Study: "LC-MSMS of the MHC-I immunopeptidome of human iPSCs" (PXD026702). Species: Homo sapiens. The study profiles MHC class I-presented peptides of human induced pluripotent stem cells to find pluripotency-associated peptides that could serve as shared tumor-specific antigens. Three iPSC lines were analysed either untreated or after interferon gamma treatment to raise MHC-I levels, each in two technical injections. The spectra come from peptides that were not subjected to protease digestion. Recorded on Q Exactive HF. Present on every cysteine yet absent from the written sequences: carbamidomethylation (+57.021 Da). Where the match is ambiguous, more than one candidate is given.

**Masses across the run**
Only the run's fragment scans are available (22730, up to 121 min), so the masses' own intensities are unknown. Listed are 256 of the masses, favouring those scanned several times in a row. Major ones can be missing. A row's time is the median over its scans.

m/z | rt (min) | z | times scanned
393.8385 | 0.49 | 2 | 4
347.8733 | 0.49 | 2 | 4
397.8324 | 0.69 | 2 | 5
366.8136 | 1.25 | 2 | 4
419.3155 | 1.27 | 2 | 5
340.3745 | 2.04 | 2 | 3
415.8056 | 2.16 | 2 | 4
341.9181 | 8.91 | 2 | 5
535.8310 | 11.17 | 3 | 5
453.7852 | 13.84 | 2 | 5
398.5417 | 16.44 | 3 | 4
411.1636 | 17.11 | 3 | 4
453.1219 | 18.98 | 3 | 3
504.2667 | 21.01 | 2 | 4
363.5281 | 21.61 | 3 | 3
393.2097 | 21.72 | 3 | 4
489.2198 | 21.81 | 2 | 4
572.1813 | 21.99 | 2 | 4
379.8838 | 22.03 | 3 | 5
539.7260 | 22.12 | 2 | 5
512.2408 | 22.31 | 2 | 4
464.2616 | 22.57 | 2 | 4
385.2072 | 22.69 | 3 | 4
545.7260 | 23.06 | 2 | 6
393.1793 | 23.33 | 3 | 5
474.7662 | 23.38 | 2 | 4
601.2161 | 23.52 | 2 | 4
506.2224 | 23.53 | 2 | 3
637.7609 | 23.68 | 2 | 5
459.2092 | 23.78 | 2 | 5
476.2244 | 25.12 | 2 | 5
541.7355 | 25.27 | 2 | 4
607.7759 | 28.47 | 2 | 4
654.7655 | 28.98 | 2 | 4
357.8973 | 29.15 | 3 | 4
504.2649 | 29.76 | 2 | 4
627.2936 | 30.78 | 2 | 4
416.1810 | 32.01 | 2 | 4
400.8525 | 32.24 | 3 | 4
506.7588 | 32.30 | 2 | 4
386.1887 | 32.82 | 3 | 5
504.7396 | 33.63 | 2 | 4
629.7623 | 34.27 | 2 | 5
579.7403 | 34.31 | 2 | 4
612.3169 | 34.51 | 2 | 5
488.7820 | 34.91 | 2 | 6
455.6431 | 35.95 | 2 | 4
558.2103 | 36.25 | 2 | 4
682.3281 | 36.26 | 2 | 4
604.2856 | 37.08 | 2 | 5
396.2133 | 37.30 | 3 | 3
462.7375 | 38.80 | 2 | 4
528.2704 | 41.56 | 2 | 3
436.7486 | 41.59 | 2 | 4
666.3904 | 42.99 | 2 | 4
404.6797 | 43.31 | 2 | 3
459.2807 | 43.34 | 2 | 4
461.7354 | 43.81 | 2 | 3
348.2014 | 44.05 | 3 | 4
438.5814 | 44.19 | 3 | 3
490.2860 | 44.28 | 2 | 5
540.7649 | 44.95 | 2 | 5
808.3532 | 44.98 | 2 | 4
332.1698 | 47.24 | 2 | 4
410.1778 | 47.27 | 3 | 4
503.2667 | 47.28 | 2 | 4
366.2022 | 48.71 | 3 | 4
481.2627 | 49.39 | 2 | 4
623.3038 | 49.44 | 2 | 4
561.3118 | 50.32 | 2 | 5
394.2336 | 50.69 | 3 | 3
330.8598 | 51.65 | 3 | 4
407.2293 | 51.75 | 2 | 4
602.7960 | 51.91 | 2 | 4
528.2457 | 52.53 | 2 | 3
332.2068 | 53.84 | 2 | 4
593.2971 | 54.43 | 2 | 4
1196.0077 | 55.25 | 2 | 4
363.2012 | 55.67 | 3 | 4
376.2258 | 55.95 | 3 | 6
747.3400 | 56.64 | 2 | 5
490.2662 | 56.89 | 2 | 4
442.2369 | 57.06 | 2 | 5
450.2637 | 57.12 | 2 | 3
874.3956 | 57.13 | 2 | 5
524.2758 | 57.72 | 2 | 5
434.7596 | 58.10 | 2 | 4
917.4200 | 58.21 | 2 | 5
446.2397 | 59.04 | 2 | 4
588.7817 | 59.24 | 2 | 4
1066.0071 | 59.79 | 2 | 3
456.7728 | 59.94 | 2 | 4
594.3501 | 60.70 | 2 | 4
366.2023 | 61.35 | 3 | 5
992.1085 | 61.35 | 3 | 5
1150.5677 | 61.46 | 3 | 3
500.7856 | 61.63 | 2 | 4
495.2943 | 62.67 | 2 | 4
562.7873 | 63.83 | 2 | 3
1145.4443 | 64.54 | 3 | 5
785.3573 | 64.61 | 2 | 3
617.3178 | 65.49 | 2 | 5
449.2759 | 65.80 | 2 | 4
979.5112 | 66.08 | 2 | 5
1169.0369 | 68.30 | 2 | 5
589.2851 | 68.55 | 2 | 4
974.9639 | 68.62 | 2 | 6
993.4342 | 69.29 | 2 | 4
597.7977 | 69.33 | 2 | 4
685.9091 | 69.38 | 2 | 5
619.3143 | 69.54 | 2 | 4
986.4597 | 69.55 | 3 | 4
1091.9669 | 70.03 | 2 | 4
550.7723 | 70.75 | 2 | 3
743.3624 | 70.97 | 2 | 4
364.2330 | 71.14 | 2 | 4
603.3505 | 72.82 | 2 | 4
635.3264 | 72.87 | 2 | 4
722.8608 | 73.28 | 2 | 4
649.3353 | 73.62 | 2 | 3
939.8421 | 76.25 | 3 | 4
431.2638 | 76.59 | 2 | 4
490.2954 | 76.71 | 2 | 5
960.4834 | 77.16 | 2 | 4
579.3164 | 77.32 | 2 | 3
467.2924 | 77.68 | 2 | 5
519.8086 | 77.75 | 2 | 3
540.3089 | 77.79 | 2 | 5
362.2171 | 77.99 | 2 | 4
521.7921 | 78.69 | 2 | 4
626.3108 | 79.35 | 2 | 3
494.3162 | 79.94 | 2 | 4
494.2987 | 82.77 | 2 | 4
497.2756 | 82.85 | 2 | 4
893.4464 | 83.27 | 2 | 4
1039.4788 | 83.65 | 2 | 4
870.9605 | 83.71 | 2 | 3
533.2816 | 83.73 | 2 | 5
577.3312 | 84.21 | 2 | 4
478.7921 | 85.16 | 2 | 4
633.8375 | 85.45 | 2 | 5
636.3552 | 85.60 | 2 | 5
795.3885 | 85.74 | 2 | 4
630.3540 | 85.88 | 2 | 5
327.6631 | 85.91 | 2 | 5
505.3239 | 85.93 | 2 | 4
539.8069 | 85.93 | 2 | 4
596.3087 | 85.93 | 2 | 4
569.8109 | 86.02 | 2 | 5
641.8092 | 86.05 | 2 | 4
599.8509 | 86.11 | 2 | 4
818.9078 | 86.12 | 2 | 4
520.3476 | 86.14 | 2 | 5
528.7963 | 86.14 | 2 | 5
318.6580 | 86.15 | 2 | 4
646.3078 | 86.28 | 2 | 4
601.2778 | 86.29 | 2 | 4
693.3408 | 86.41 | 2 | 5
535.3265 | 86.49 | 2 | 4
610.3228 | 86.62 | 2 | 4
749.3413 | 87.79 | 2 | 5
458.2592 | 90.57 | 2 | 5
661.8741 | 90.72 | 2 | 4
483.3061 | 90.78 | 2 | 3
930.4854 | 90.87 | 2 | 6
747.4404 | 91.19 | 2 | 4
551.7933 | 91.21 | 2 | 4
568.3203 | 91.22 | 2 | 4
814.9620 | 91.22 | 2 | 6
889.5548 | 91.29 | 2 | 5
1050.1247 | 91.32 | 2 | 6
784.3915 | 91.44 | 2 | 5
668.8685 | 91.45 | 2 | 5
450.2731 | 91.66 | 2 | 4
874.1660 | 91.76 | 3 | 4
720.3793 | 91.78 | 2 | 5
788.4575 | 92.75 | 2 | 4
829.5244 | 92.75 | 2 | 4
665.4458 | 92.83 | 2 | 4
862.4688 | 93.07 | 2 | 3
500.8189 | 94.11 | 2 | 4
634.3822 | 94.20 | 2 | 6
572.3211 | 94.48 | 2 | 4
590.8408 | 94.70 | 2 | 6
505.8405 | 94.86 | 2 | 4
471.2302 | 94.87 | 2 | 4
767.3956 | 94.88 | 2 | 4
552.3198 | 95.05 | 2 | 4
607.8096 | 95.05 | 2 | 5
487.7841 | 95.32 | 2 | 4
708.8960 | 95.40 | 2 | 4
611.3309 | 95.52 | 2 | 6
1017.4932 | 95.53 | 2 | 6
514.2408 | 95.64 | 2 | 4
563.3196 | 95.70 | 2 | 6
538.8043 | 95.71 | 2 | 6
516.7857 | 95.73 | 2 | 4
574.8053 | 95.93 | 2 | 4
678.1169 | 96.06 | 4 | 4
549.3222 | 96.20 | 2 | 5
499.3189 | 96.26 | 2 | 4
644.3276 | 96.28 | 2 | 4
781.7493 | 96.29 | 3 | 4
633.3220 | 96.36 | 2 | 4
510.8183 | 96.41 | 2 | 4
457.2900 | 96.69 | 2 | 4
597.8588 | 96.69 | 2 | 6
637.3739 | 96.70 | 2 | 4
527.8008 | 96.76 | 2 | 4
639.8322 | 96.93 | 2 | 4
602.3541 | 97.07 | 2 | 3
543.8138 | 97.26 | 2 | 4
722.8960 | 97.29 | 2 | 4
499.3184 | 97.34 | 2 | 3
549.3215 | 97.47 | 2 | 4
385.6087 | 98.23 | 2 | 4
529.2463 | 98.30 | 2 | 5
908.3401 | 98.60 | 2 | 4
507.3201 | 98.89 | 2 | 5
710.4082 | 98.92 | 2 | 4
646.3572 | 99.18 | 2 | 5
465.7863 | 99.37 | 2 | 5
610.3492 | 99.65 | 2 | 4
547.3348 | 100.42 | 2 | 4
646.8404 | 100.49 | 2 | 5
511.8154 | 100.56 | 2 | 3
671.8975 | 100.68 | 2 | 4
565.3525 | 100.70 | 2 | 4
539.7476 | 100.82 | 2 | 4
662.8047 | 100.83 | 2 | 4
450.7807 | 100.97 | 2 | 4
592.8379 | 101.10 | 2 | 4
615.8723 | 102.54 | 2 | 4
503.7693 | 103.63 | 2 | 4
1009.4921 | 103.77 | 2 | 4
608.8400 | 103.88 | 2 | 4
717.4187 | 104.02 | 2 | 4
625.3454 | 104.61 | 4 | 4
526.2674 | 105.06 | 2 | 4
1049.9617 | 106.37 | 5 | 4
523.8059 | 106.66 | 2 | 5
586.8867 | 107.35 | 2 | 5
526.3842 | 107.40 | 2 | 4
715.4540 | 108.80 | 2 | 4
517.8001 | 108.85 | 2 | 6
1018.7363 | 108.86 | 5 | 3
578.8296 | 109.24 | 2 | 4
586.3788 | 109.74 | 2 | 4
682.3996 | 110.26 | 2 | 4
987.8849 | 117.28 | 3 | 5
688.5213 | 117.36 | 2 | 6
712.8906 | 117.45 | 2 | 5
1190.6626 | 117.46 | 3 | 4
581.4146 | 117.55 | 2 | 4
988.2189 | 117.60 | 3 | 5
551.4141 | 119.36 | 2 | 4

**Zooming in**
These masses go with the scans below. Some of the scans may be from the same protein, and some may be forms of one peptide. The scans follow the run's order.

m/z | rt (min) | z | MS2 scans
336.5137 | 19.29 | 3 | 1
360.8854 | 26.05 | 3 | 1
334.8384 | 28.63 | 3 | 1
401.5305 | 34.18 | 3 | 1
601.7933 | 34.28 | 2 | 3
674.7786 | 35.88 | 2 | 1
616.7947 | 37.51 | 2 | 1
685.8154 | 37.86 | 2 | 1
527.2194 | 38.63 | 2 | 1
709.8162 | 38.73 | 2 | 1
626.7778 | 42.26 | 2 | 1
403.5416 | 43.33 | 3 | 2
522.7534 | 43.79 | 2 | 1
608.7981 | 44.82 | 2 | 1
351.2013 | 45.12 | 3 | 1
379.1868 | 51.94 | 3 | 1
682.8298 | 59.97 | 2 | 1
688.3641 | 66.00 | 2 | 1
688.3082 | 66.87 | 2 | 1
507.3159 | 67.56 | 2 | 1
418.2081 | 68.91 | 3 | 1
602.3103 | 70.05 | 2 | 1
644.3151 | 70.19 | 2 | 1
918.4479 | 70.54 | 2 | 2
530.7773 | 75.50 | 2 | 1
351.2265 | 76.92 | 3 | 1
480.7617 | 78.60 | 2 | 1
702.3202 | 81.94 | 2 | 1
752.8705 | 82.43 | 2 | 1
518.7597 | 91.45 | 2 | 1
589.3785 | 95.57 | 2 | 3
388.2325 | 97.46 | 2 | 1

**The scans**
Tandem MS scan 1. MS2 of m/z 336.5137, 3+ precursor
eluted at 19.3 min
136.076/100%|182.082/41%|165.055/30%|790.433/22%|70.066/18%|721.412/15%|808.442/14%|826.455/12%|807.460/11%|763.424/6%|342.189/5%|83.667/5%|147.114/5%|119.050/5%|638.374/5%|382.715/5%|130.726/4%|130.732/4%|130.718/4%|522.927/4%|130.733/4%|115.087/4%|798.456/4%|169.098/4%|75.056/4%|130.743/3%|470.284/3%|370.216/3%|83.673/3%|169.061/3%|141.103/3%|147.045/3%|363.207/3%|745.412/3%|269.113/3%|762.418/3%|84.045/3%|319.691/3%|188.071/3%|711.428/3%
Interpreted peaks: 182.082 y(1) +Y, 269.113 y(2) +S, 342.189 b(3) +GQR, 470.284 b(4) +K, 638.374 b(6) +PA, 319.691 b(6)(2+), 370.216 b(7)(2+) +T, 826.455 b(8) +S, 169.061 b(2)-17, 721.412 b(7)-18, 808.442 b(8)-18, 798.456 a(8), 141.103 int(PA-28), 169.098 int(PA), 70.066 Imm-P, 84.045 Imm-Q-17, 136.076 Imm-Y
Suggested sequence: GQRKPATSY - 99%
Protein: Large ribosomal subunit protein eL28 (RPL28, P46779)

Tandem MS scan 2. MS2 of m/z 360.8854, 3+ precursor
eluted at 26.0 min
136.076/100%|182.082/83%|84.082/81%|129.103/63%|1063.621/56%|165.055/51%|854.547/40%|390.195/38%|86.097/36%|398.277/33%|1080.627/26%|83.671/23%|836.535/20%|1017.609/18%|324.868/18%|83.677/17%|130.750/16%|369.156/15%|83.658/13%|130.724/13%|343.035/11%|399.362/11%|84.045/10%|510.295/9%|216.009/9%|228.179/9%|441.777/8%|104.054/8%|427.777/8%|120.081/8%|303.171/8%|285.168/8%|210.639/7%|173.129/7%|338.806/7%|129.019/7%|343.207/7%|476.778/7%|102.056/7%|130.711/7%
Interpreted peaks: 182.082 y(1) +Y, 510.295 y(4) +KSL, 476.778 y(8)(2+), 129.103 b(2)(2+) +KK, 441.777 b(8)-17(2+), 84.045 Imm-Q-17, 84.082 Imm-K-17, 86.097 Imm-L/I, 136.076 Imm-Y
Suggested sequence: KKSVQKSLY - 99%
Protein: Cell division cycle-associated protein 2 (CDCA2, Q69YH5)

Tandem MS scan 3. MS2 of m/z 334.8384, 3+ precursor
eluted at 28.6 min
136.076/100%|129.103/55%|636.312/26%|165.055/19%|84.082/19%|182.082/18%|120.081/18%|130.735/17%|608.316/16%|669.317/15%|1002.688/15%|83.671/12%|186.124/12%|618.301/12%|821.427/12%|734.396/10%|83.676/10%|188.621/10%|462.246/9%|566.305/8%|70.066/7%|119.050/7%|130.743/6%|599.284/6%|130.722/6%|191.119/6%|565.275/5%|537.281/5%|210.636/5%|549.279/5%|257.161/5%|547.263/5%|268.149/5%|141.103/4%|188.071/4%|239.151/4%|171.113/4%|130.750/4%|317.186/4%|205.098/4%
Interpreted peaks: 182.082 y(1) +Y, 599.284 y(5), 186.124 b(2) +GK, 257.161 b(3) +A, 734.396 b(7), 821.427 b(8) +S, 239.151 b(3)-18, 462.246 int(AFSR), 84.082 Imm-K-17, 120.081 Imm-F, 136.076 Imm-Y
Suggested sequence: GKAFSRSSY - 99%
Protein: Zinc finger protein 627 (ZNF627, Q7L945) (or a close relative)

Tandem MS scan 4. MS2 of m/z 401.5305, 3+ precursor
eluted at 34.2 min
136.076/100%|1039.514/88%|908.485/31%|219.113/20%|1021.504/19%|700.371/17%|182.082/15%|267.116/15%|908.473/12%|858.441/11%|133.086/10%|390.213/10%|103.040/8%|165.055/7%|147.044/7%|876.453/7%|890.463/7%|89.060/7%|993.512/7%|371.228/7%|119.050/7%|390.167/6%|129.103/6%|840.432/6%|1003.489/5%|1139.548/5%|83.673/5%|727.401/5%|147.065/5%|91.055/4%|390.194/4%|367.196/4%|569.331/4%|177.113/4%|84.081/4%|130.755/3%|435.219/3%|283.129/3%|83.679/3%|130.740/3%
Interpreted peaks: 182.082 y(1) +Y, 283.129 y(2) +T, 908.473 y(7), 1039.514 y(8) +M, 1021.504 b(8), 890.463 y(7)-18, 1003.489 b(8)-18, 267.116 a(2), 993.512 a(8), 435.219 int(MFR), 569.331 int(FRHK), 84.081 Imm-K-17, 136.076 Imm-Y
Suggested sequence: YMFRHKGTY - 99%
Protein: Contactin-associated protein-like 2 (CNTNAP2, Q9UHC6)

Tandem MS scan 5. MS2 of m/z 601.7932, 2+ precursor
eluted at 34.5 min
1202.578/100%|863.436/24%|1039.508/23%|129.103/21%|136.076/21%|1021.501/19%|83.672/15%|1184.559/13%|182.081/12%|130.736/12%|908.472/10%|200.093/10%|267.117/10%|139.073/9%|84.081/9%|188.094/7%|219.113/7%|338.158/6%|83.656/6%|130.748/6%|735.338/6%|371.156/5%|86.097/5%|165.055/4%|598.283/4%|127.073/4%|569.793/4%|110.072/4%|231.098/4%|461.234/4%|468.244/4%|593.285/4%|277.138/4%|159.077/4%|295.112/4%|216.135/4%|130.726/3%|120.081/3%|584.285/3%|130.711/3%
Same neutral mass as scan 4, at another charge and at about the same time. The peaks in common include that scan's b(8), y(1), y(7) and y(8).
Interpreted peaks: 182.081 y(1) +Y, 468.244 y(4) +KGT, 908.472 y(7) +FRH, 1039.508 y(8) +M, 295.112 b(2) +YM, 598.283 b(4) +FR, 735.338 b(5) +H, 863.436 b(6) +K, 1021.501 b(8) +GT, 267.117 a(2), 593.285 precursor-17(2+), 1202.578 precursor, 84.081 Imm-K-17, 110.072 Imm-H, 120.081 Imm-F, 136.076 Imm-Y
Suggested sequence: YMFRHKGTY - 99%
Protein: Contactin-associated protein-like 2 (CNTNAP2, Q9UHC6)

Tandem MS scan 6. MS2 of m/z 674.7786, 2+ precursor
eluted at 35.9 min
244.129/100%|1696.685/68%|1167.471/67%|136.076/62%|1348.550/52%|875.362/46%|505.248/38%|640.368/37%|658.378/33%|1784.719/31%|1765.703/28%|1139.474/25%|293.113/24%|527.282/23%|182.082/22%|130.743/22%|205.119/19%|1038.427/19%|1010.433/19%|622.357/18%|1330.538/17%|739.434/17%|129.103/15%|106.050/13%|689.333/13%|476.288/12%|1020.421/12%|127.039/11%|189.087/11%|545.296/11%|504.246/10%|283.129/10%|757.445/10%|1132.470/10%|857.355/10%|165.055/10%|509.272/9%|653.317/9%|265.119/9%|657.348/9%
Interpreted peaks: 182.082 y(1) +Y, 1132.470 y(8), 875.362 b(7), 1038.427 b(8) +Y, 1167.471 b(9) +E, 293.113 y(2)-18, 857.355 b(7)-18, 1020.421 b(8)-18, 189.087 a(2), 1010.433 a(8), 1139.474 a(9), 1348.550 precursor, 136.076 Imm-Y
Suggested sequence: DTDYRHSYEY - 90%
Protein: Dual specificity protein kinase CLK2 (CLK2, P49760)

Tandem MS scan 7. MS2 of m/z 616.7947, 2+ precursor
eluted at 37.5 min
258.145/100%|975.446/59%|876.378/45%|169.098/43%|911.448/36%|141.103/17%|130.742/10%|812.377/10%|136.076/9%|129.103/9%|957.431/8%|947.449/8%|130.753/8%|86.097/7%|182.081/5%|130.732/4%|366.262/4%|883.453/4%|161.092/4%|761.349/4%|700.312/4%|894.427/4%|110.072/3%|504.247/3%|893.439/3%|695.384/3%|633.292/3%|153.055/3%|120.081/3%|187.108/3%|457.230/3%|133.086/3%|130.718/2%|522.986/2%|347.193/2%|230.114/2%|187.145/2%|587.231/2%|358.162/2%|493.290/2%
Interpreted peaks: 161.092 y(2) +AA, 258.145 y(3) +P, 504.247 b(4), 633.292 b(5) +E, 761.349 b(6) +Q, 876.378 b(7) +D, 975.446 b(8) +V, 812.377 b(7)-64, 911.448 b(8)-64, 957.431 b(8)-18, 947.449 a(8), 141.103 int(PA-28), 169.098 int(PA), 358.162 int(LDE), 86.097 Imm-L/I
Suggested sequence: KM(+15.99)LDEQDVPAA - 99%
Protein: Ras-related protein Rab-20 (RAB20, Q9NX57)

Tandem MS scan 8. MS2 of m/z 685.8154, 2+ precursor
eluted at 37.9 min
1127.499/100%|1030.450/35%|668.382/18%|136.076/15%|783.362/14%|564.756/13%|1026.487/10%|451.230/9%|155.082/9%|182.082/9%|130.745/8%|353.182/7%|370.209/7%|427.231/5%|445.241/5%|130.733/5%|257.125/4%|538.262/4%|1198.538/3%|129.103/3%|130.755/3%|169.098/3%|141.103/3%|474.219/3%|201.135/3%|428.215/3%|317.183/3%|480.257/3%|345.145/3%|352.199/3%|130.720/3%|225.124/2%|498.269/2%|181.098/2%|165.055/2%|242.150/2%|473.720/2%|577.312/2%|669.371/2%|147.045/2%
Interpreted peaks: 182.082 y(1) +Y, 345.145 y(2) +Y, 1030.450 y(8), 1127.499 y(9) +P, 1198.538 y(10) +A, 1026.487 b(10), 155.082 b(2)-18, 141.103 int(AP-28), 169.098 int(AP), 480.257 int(PPER), 136.076 Imm-Y
Suggested sequence: ATAPPERTSDYY - 90%
Protein: Piercer of microtubule wall 1 protein (PIERCE1, Q5BN46)

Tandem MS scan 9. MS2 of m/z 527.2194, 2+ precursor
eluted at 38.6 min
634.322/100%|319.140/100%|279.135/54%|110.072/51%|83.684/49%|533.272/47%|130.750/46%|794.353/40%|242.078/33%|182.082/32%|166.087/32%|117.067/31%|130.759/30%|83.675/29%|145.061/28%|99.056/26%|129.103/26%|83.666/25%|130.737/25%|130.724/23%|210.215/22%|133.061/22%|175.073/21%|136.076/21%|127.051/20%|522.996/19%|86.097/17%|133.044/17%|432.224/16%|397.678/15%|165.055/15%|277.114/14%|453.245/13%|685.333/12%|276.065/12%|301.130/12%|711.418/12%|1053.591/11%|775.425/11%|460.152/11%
Interpreted peaks: 182.082 y(1) +Y, 319.140 y(2) +H, 432.224 y(3) +I, 533.272 y(4) +T, 634.322 y(5) +T, 794.353 y(6) +C, 397.678 y(6)(2+), 145.061 b(2) +GS, 301.130 y(2)-18, 127.051 b(2)-18, 242.078 b(3)-18, 117.067 a(2), 276.065 int(DC), 453.245 int(TTIH), 86.097 Imm-L/I, 110.072 Imm-H, 133.044 Imm-C(cam), 136.076 Imm-Y
Suggested sequence: GSDCTTIHY - 99%
Protein: Cellular tumor antigen p53 (TP53, P04637)

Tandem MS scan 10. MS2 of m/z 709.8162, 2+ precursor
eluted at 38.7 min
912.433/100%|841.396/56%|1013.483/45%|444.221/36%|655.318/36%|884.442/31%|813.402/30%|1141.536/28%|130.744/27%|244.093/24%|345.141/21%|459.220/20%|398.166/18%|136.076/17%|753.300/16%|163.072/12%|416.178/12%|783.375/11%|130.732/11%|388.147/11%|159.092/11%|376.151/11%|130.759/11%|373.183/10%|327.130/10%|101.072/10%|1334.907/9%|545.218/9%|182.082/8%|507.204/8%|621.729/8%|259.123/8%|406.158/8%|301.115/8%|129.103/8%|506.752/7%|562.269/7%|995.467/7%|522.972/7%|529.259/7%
Interpreted peaks: 163.072 y(2) +SG, 406.158 y(4) +QD, 507.204 y(5) +T, 373.183 b(3) +RSE, 444.221 b(4) +A, 655.318 b(6) +PN, 841.396 b(7) +W, 912.433 b(8) +A, 1013.483 b(9) +T, 1141.536 b(10) +Q, 388.147 y(4)-18, 995.467 b(9)-18, 562.269 b(10)-18(2+), 813.402 a(7), 884.442 a(8), 244.093 int(QD), 327.130 int(TQD-18), 345.141 int(TQD), 416.178 int(ATQD), 101.072 Imm-Q, 159.092 Imm-W
Suggested sequence: RSEAPNWATQDSG - 99%
Protein: Eukaryotic translation initiation factor 3 subunit E (EIF3E, P60228)

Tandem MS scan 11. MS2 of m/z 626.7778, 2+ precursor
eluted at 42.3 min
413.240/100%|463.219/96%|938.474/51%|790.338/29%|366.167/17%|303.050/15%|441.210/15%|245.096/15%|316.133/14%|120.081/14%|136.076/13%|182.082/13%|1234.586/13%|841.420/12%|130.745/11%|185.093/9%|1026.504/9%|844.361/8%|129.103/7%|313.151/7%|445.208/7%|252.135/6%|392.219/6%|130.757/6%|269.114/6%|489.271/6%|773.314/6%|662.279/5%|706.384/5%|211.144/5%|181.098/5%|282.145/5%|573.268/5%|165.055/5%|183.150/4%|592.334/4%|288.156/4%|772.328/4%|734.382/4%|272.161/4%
Interpreted peaks: 182.082 y(1) +Y, 269.114 y(2) +S, 366.167 y(3) +P, 463.219 y(4) +P, 662.279 b(6), 790.338 b(7) +Q, 445.208 y(4)-18, 573.268 y(5)-18, 772.328 b(7)-18, 773.314 b(7)-17, 282.145 int(PPS), 313.151 int(PSQ), 441.210 int(PSQQ), 120.081 Imm-F, 136.076 Imm-Y
Suggested sequence: FSDPSQQPPSY - 99%
Protein: DAZ-associated protein 1 (DAZAP1, Q96EP5)

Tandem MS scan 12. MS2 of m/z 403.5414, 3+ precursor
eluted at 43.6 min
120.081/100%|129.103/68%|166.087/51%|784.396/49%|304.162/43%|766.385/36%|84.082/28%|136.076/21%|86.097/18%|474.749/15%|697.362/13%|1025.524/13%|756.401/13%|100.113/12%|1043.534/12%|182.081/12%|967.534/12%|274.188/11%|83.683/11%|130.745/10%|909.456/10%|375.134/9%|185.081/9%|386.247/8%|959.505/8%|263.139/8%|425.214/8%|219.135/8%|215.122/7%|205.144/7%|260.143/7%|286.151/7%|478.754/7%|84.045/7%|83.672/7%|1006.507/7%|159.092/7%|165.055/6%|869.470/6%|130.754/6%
Interpreted peaks: 166.087 y(1) +F, 260.143 b(2) +KM, 869.470 b(7), 478.754 b(8)(2+) +S, 1043.534 b(9) +S, 1025.524 b(9)-18, 697.362 int(PEVRQS), 84.045 Imm-E-18, 84.082 Imm-K-17, 120.081 Imm-F
Suggested sequence: KMPEVRQSSF - 90%
Protein: Transportin-1 (TNPO1, Q92973)

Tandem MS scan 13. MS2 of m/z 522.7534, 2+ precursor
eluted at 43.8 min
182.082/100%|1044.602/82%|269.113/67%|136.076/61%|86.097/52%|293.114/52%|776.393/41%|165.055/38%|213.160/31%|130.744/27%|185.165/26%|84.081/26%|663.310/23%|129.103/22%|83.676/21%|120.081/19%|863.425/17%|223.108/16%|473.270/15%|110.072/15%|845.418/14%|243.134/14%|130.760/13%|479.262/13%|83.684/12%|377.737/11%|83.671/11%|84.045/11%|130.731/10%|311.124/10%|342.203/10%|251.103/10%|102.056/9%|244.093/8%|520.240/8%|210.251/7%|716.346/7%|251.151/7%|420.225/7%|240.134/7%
Interpreted peaks: 182.082 y(1) +Y, 269.113 y(2) +S, 420.225 b(3) +KQY, 663.310 b(6) +GEG, 776.393 b(7) +L, 863.425 b(8) +S, 251.103 y(2)-18, 240.134 b(2)-17, 845.418 b(8)-18, 244.093 int(GEG), 84.045 Imm-E-18, 84.081 Imm-K-17, 86.097 Imm-L/I, 102.056 Imm-E, 136.076 Imm-Y
Suggested sequence: KQYGEGLSY - 99%
Protein: Zinc finger protein 700 (ZNF700, Q9H0M5)

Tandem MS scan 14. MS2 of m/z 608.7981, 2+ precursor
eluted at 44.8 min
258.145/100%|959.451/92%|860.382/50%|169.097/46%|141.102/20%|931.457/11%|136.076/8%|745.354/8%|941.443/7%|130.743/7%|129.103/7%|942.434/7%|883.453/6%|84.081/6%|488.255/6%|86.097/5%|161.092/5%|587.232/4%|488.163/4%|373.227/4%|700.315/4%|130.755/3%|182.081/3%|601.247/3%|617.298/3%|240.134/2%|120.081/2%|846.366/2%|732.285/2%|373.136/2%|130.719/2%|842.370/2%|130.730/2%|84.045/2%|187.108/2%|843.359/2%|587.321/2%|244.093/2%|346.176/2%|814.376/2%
Against scan 7, this peptide measures about 15.99 Da lighter. The peaks in common include that scan's y(2) and y(3). Shifted by that mass: scan 7's b(4) to 488.255, b(5) to 617.298, b(6) to 745.354, b(7) to 860.382, b(8) to 959.451.
Interpreted peaks: 161.092 y(2) +AA, 258.145 y(3) +P, 373.227 b(3) +KML, 488.255 b(4) +D, 617.298 b(5) +E, 745.354 b(6) +Q, 860.382 b(7) +D, 959.451 b(8) +V, 240.134 y(3)-18, 842.370 b(7)-18, 843.359 b(7)-17, 941.443 b(8)-18, 931.457 a(8), 141.102 int(PA-28), 169.097 int(PA), 244.093 int(QD), 373.136 int(DEQ), 488.163 int(DEQD), 84.045 Imm-E-18, 84.081 Imm-K-17, 86.097 Imm-L/I
Suggested sequence: KMLDEQDVPAA - 99%
Protein: Ras-related protein Rab-20 (RAB20, Q9NX57)

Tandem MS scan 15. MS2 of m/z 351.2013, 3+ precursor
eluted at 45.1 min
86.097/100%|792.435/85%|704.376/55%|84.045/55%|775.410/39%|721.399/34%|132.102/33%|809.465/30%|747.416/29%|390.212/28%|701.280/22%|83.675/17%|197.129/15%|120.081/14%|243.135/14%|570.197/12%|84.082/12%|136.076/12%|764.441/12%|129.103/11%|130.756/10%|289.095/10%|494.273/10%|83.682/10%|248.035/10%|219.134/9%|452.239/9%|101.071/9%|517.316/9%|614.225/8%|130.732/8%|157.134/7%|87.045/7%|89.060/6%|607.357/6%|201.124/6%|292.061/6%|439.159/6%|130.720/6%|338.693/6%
Interpreted peaks: 132.102 y(1) +L, 494.273 b(4), 607.357 b(5) +I, 721.399 b(6) +N, 792.435 b(7) +A, 243.135 y(2)-17, 704.376 b(6)-17, 775.410 b(7)-17, 452.239 b(8)-17(2+), 764.441 a(7), 84.045 Imm-Q-17, 84.082 Imm-K-17, 86.097 Imm-L/I, 101.071 Imm-Q
Suggested sequence: KLHDINAQL - 90%; else VEKHLNAQL - 5%
Another sequence also explains some of the peaks.
Protein: AP-1 complex subunit beta-1 (AP1B1, Q10567)

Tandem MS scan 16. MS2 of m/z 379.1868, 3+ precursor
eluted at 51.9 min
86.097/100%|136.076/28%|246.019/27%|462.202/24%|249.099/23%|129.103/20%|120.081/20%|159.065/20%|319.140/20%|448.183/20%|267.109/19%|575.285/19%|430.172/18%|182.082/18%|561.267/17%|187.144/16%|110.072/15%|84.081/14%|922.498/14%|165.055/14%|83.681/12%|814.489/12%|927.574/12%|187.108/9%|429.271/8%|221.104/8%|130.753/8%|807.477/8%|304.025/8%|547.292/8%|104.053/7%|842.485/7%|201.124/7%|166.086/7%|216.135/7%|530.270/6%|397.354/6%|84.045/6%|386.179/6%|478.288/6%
Interpreted peaks: 182.082 y(1) +Y, 319.140 y(2) +H, 448.183 y(3) +E, 561.267 y(4) +I, 216.135 b(2) +SK, 462.202 b(4) +MD, 575.285 b(5) +L, 430.172 y(3)-18, 547.292 a(5), 249.099 int(EH-18), 267.109 int(EH), 84.045 Imm-E-18, 84.081 Imm-K-17, 86.097 Imm-L/I, 104.053 Imm-M, 110.072 Imm-H, 136.076 Imm-Y
Suggested sequence: SKMDLIEHY - 99%
Protein: GPN-loop GTPase 2 (GPN2, Q9H9Y4)

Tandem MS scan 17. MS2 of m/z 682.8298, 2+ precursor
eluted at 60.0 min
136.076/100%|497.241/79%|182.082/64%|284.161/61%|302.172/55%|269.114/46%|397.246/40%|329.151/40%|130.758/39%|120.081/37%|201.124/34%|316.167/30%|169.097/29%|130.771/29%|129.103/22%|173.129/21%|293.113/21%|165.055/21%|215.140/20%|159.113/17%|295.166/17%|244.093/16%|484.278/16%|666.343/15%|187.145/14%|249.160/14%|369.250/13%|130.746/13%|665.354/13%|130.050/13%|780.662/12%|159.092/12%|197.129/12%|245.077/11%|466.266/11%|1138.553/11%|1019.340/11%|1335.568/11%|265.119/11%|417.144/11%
Interpreted peaks: nothing assigned
Suggested sequence: unassigned

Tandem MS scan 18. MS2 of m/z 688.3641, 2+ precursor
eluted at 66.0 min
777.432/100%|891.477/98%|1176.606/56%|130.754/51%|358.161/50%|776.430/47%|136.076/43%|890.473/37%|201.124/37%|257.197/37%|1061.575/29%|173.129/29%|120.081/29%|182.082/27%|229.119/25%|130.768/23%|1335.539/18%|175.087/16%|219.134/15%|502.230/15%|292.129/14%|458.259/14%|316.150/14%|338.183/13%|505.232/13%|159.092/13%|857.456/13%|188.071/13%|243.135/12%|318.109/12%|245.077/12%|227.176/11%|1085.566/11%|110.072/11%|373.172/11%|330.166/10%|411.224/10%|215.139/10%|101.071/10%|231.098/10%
Interpreted peaks: 182.082 y(1) +Y, 338.183 y(2) +R, 776.430 y(6), 890.473 y(7) +N, 201.124 b(2) +VT, 316.150 b(3) +D, 373.172 b(4) +G, 173.129 a(2), 136.076 Imm-Y
Suggested sequence: VTDGINPLIDRY - 98%
Protein: FRAS1-related extracellular matrix protein 2 (FREM2, Q5SZK8)

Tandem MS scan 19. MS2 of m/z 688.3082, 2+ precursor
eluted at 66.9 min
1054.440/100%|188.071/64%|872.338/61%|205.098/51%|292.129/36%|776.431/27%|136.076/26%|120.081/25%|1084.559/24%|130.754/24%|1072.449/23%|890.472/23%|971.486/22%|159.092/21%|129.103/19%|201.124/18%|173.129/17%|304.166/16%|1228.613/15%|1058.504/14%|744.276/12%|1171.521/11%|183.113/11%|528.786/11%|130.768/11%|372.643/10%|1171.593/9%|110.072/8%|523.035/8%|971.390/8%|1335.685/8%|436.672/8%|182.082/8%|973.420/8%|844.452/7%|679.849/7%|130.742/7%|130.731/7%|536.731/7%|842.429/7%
Interpreted peaks: 205.098 y(1) +W, 304.166 y(2) +V, 744.276 b(6), 372.643 b(6)(2+), 872.338 b(7) +Q, 436.672 b(7)(2+), 1072.449 b(9) +VT, 536.731 b(9)(2+), 1171.521 b(10) +V, 1054.440 b(9)-18, 173.129 int(VT-28), 183.113 int(VT-18), 201.124 int(VT), 110.072 Imm-H, 159.092 Imm-W
Suggested sequence: HSWM(+15.99)EGQVTVW - 98%
Protein: Zinc finger protein 395 (ZNF395, Q9H8N7)

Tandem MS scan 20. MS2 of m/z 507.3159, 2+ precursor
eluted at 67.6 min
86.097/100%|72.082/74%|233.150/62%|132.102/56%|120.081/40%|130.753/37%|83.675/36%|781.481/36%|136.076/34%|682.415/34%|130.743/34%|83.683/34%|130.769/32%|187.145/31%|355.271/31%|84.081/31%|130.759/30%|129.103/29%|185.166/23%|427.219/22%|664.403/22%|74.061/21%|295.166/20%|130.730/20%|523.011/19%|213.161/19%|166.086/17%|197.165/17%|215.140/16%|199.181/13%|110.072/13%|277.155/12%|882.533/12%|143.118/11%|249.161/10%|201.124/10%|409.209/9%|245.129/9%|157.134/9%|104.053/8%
Interpreted peaks: 132.102 y(1) +I, 233.150 y(2) +T, 355.271 b(3) +KLL, 682.415 b(6) +PET, 781.481 b(7) +V, 882.533 b(8) +T, 215.140 y(2)-18, 664.403 b(6)-18, 201.124 int(TV), 427.219 int(PETV), 72.082 Imm-V, 74.061 Imm-T, 84.081 Imm-K-17, 86.097 Imm-L/I
Suggested sequence: KLLPETVTI - 99%
Protein: Protein Njmu-R1 (C17orf75, Q9HAS0)

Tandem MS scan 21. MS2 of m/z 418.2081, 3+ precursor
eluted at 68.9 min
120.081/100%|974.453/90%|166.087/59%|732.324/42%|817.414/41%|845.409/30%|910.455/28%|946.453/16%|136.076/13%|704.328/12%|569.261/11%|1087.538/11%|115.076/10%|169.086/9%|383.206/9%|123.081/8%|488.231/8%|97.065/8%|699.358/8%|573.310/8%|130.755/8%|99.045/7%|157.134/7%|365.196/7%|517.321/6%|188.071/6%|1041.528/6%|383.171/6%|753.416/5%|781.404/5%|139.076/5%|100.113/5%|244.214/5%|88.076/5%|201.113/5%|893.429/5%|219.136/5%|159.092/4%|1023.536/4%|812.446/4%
Interpreted peaks: 166.087 y(1) +F, 569.261 b(4), 732.324 b(5) +Y, 845.409 b(6) +I, 974.453 b(7) +E, 1087.538 b(8) +L, 910.455 b(7)-64, 1023.536 b(8)-64, 704.328 a(5), 817.414 a(6), 946.453 a(7), 120.081 Imm-F, 136.076 Imm-Y
Suggested sequence: M(+15.99)QHRYIELF - 95%
Protein: Heterogeneous nuclear ribonucleoprotein F (HNRNPF, P52597) (or a close relative)

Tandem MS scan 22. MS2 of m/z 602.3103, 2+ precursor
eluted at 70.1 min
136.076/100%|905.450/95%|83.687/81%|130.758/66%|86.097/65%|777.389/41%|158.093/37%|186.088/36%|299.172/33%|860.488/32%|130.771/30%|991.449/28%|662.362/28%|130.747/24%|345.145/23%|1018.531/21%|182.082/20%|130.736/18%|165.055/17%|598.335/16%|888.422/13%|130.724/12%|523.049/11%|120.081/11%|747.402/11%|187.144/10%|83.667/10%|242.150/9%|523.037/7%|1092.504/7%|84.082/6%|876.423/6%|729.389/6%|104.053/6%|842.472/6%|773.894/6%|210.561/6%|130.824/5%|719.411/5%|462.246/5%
Interpreted peaks: 462.246 y(3) +TRW, 662.362 y(5) +SL, 777.389 y(6) +D, 905.450 y(7) +Q, 1018.531 y(8) +I, 186.088 b(2) +NA, 299.172 b(3) +I, 888.422 y(7)-17, 158.093 a(2), 86.097 Imm-L/I
Suggested sequence: NAIQDSLTRW - 99%
Protein: Valine--tRNA ligase (VARS1, P26640)

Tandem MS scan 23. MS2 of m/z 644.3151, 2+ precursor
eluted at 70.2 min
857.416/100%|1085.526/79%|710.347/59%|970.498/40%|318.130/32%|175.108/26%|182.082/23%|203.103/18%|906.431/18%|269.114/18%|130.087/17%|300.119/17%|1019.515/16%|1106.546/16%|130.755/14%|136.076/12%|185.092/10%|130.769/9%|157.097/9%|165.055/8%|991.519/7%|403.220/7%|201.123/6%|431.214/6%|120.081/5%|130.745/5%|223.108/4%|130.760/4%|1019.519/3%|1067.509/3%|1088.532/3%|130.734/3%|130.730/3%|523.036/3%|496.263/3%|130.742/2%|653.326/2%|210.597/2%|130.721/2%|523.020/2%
Interpreted peaks: 182.082 y(1) +Y, 269.114 y(2) +S, 653.326 y(5) +RDL, 710.347 y(6) +G, 857.416 y(7) +F, 970.498 y(8) +L, 1085.526 y(9) +D, 203.103 b(2) +TT, 318.130 b(3) +D, 431.214 b(4) +L, 906.431 b(8), 1019.515 b(9) +L, 1106.546 b(10) +S, 1067.509 y(9)-18, 185.092 b(2)-18, 300.119 b(3)-18, 1088.532 b(10)-18, 175.108 a(2), 403.220 a(4), 991.519 a(9), 201.123 int(LS), 120.081 Imm-F, 136.076 Imm-Y
Suggested sequence: TTDLFGRDLSY - 99%
Protein: Heterogeneous nuclear ribonucleoprotein F (HNRNPF, P52597)

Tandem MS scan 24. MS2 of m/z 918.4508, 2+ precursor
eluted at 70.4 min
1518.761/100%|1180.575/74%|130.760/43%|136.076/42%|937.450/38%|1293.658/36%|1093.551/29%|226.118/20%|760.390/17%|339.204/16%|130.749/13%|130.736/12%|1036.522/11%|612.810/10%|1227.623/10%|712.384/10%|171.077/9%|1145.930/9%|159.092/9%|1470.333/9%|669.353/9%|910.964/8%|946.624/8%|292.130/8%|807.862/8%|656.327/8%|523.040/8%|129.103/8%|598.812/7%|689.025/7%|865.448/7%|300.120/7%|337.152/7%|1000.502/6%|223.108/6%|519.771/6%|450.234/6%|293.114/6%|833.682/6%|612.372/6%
Interpreted peaks: 937.450 y(7), 1036.522 y(8) +V, 1093.551 y(9) +G, 1180.575 y(10) +S, 1293.658 y(11) +L, 1518.761 y(13) +PQ, 656.327 b(6), 171.077 b(2)-18, 300.120 b(3)-18, 226.118 int(PQ), 339.204 int(PQL), 136.076 Imm-Y, 159.092 Imm-W
Suggested sequence: STEPQLSGVGDRQWLY - 90%
Protein: Thymus-specific serine protease (PRSS16, Q9NQE7)

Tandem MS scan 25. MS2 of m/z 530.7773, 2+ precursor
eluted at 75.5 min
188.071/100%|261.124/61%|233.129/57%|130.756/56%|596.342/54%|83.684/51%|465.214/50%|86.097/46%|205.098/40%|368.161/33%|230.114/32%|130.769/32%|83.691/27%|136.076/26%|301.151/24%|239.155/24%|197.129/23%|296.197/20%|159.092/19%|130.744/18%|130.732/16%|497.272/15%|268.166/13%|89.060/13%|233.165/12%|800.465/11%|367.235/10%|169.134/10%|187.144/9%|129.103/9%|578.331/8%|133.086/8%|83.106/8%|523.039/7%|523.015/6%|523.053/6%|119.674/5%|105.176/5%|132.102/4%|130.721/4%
Interpreted peaks: 205.098 y(1) +W, 368.161 y(2) +Y, 465.214 y(3) +P, 230.114 b(2) +TQ, 301.151 b(3) +A, 497.272 b(5) +PV, 596.342 b(6) +V, 578.331 b(6)-18, 268.166 int(APV), 296.197 int(PVV), 367.235 int(APVV), 136.076 Imm-Y, 159.092 Imm-W
Suggested sequence: TQAPVVPYW - 99%
Protein: Nuclear pore complex protein Nup205 (NUP205, Q92621)

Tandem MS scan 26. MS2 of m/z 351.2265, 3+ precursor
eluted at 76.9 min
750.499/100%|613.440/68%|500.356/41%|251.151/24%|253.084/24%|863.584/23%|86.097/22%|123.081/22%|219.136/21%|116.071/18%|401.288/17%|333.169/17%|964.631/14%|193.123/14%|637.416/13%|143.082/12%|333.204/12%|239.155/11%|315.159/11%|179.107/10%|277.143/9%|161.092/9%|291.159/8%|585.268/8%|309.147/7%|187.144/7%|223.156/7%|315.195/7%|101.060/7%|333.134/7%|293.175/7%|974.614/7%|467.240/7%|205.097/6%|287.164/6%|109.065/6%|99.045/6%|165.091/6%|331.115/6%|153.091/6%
Interpreted peaks: 401.288 y(3) +LRL, 500.356 y(4) +V, 613.440 y(5) +L, 750.499 y(6) +H, 863.584 y(7) +L, 964.631 y(8) +T, 161.092 a(2), 223.156 int(LH-28), 251.151 int(LH), 86.097 Imm-L/I
Suggested sequence: STLHLVLRL - 99%
Protein: Ubiquitin-ribosomal protein eL40 fusion protein (UBA52, P62987) (or a close relative)

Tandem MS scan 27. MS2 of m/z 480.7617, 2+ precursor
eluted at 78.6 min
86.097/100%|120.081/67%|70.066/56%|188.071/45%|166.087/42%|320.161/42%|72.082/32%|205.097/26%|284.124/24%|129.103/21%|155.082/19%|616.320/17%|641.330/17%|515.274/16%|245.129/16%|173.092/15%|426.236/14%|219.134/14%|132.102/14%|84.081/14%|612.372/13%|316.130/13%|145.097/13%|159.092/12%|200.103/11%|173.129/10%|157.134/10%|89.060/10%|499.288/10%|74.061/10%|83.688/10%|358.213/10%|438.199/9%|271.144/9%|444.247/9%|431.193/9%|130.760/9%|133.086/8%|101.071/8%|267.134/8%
Interpreted peaks: 205.097 y(1) +W, 173.092 b(2) +TA, 444.247 b(5) +LSA, 316.130 y(2)-17, 155.082 b(2)-18, 426.236 b(5)-18, 74.061 a(1), 145.097 a(2), 86.097 Imm-L/I, 101.071 Imm-Q, 159.092 Imm-W
Suggested sequence: TALSAIAQW - 90%
Protein: Enoyl-CoA delta isomerase 1, mitochondrial (ECI1, P42126)

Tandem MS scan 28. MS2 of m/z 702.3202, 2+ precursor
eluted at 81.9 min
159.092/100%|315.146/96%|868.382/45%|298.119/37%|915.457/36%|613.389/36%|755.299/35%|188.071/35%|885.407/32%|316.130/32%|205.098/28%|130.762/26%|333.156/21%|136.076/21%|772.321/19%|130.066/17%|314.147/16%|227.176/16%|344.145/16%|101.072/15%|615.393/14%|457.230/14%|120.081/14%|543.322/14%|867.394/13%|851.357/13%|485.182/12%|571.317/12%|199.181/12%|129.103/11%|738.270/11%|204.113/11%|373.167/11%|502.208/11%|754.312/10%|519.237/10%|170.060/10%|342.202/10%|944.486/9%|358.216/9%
Interpreted peaks: 205.098 y(1) +W, 333.156 y(2) +Q, 519.237 y(3) +W, 314.147 b(3) +NAQ, 772.321 b(8), 885.407 b(9) +I, 315.146 y(2)-18, 316.130 y(2)-17, 502.208 y(3)-17, 754.312 b(8)-18, 755.299 b(8)-17, 867.394 b(9)-18, 868.382 b(9)-17, 101.072 Imm-Q, 159.092 Imm-W
Suggested sequence: NAQNTDGAIWQW - 90%
Protein: E3 ubiquitin-protein ligase TRIP12 (TRIP12, Q14669)

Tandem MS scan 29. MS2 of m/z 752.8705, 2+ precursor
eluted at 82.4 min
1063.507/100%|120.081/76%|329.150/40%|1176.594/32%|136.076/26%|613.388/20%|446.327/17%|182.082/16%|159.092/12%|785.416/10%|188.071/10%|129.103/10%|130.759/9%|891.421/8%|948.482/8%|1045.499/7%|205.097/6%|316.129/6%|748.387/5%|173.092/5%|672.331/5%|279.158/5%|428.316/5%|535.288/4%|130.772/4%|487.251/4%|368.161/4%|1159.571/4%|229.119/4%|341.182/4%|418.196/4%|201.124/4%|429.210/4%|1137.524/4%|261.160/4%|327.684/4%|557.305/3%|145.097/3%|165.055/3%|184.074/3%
Interpreted peaks: 182.082 y(1) +Y, 329.150 y(2) +F, 173.092 b(2) +AT, 429.210 b(5) +ANA, 557.305 b(6) +K, 279.158 b(6)(2+), 672.331 b(7) +D, 785.416 b(8) +L, 948.482 b(9) +Y, 1063.507 b(10) +D, 1176.594 b(11) +I, 1045.499 b(10)-18, 1159.571 b(11)-17, 145.097 a(2), 201.124 int(DL-28), 229.119 int(DL), 261.160 int(IF), 120.081 Imm-F, 136.076 Imm-Y
Suggested sequence: ATANAKDLYDIFY - 99%
Protein: Zinc finger protein 318 (ZNF318, Q5VUA4)

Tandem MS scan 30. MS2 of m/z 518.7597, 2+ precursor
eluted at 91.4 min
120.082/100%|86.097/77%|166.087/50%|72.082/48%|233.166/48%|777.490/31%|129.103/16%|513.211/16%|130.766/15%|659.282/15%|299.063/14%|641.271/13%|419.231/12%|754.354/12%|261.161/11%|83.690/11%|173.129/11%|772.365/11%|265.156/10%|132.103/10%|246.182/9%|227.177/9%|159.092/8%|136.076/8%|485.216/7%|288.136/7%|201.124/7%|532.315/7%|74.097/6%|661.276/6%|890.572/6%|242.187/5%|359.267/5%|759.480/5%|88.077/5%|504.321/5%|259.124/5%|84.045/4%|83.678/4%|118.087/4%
Interpreted peaks: 118.087 y(1) +V, 265.156 y(2) +F, 659.282 b(6), 772.365 b(7) +I, 513.211 b(5)-17, 641.271 b(6)-18, 754.354 b(7)-18, 233.166 int(IF-28), 261.161 int(IF), 72.082 Imm-V, 84.045 Imm-E-18, 86.097 Imm-L/I, 120.082 Imm-F
Suggested sequence: QICGAEIFV - 85%; else EASGWQLVF - 5%
Another sequence also explains some of the peaks.
Protein: Interleukin-12 receptor subunit beta-2 (IL12RB2, Q99665)

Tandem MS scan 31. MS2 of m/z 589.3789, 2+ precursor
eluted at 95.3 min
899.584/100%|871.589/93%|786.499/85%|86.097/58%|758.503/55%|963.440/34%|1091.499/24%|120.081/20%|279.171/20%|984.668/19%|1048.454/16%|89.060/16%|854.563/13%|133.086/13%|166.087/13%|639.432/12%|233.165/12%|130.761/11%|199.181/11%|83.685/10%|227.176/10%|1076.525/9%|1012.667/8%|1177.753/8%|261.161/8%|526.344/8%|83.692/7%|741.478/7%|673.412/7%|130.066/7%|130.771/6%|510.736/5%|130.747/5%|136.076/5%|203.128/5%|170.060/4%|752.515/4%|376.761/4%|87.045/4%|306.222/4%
Interpreted peaks: 166.087 y(1) +F, 279.171 y(2) +L, 526.344 b(4), 673.412 b(5) +F, 786.499 b(6) +I, 899.584 b(7) +L, 1012.667 b(8) +L, 261.161 y(2)-18, 758.503 a(6), 871.589 a(7), 984.668 a(8), 1177.753 precursor, 199.181 int(IL-28), 227.176 int(IL), 86.097 Imm-L/I, 120.081 Imm-F
Suggested sequence: RKQIFILLF - 99%
Protein: Exportin-2 (CSE1L, P55060)

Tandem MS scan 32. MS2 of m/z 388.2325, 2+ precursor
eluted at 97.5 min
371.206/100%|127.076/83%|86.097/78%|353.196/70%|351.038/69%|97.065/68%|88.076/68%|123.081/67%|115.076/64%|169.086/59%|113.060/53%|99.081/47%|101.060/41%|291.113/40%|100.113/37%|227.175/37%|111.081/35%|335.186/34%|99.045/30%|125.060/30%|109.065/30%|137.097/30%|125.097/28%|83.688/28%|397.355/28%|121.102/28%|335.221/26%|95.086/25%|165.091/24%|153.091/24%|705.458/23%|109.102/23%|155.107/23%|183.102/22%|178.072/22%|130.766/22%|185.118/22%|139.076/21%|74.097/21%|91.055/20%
Interpreted peaks: nothing assigned
Suggested sequence: not identified

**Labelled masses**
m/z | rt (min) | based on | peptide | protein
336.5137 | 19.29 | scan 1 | GQRKPATSY | RPL28
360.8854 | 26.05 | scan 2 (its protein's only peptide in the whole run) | KKSVQKSLY | CDCA2 (rests on one peptide)
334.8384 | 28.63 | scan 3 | GKAFSRSSY | ZNF627 (or a close relative)
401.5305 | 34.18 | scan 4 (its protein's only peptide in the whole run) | YMFRHKGTY | CNTNAP2 (rests on one peptide)
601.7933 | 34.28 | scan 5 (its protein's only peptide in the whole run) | YMFRHKGTY | CNTNAP2 (rests on one peptide)
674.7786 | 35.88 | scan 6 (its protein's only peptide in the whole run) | DTDYRHSYEY | CLK2 (rests on one peptide)
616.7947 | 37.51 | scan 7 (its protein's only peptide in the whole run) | KM(+15.99)LDEQDVPAA | RAB20 (rests on one peptide)
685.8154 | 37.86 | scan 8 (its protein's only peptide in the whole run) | ATAPPERTSDYY | PIERCE1 (rests on one peptide)
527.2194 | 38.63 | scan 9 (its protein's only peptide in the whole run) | GSDCTTIHY | TP53 (rests on one peptide)
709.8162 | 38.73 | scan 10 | RSEAPNWATQDSG | EIF3E
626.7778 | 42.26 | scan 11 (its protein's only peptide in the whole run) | FSDPSQQPPSY | DAZAP1 (rests on one peptide)
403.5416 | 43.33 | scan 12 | KMPEVRQSSF | TNPO1
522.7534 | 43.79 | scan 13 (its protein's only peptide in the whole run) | KQYGEGLSY | ZNF700 (rests on one peptide)
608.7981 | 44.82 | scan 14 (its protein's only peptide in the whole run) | KMLDEQDVPAA | RAB20 (rests on one peptide)
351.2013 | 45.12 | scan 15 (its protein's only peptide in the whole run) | KLHDINAQL | AP1B1 (rests on one peptide)
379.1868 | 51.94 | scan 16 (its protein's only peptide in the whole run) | SKMDLIEHY | GPN2 (rests on one peptide)
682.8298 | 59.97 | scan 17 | unknown | -
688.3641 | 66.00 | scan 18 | VTDGINPLIDRY | FREM2
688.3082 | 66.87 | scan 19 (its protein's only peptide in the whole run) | HSWM(+15.99)EGQVTVW | ZNF395 (rests on one peptide)
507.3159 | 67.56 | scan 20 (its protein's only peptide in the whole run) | KLLPETVTI | C17orf75 (rests on one peptide)
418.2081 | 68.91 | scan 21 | M(+15.99)QHRYIELF | HNRNPF (or a close relative)
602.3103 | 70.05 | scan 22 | NAIQDSLTRW | VARS1
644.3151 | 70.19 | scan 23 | TTDLFGRDLSY | HNRNPF
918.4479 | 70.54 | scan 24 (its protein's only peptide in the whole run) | STEPQLSGVGDRQWLY | PRSS16 (rests on one peptide)
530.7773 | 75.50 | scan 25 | TQAPVVPYW | NUP205
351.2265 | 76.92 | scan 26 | STLHLVLRL | UBA52 (or a close relative)
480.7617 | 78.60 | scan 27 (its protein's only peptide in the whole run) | TALSAIAQW | ECI1 (rests on one peptide)
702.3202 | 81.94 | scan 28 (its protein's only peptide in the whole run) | NAQNTDGAIWQW | TRIP12 (rests on one peptide)
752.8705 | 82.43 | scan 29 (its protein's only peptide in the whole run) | ATANAKDLYDIFY | ZNF318 (rests on one peptide)
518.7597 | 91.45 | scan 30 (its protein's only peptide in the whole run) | QICGAEIFV | IL12RB2 (rests on one peptide)
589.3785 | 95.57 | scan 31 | RKQIFILLF | CSE1L
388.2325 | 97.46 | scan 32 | unknown | -

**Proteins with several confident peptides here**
- Scans 21 and 23: 2 peptides of Heterogeneous nuclear ribonucleoprotein F (HNRNPF, P52597). These scans cover residues 256-266 and 352-360 of its 415 residues. 1 of the peptides could also come from a close relative.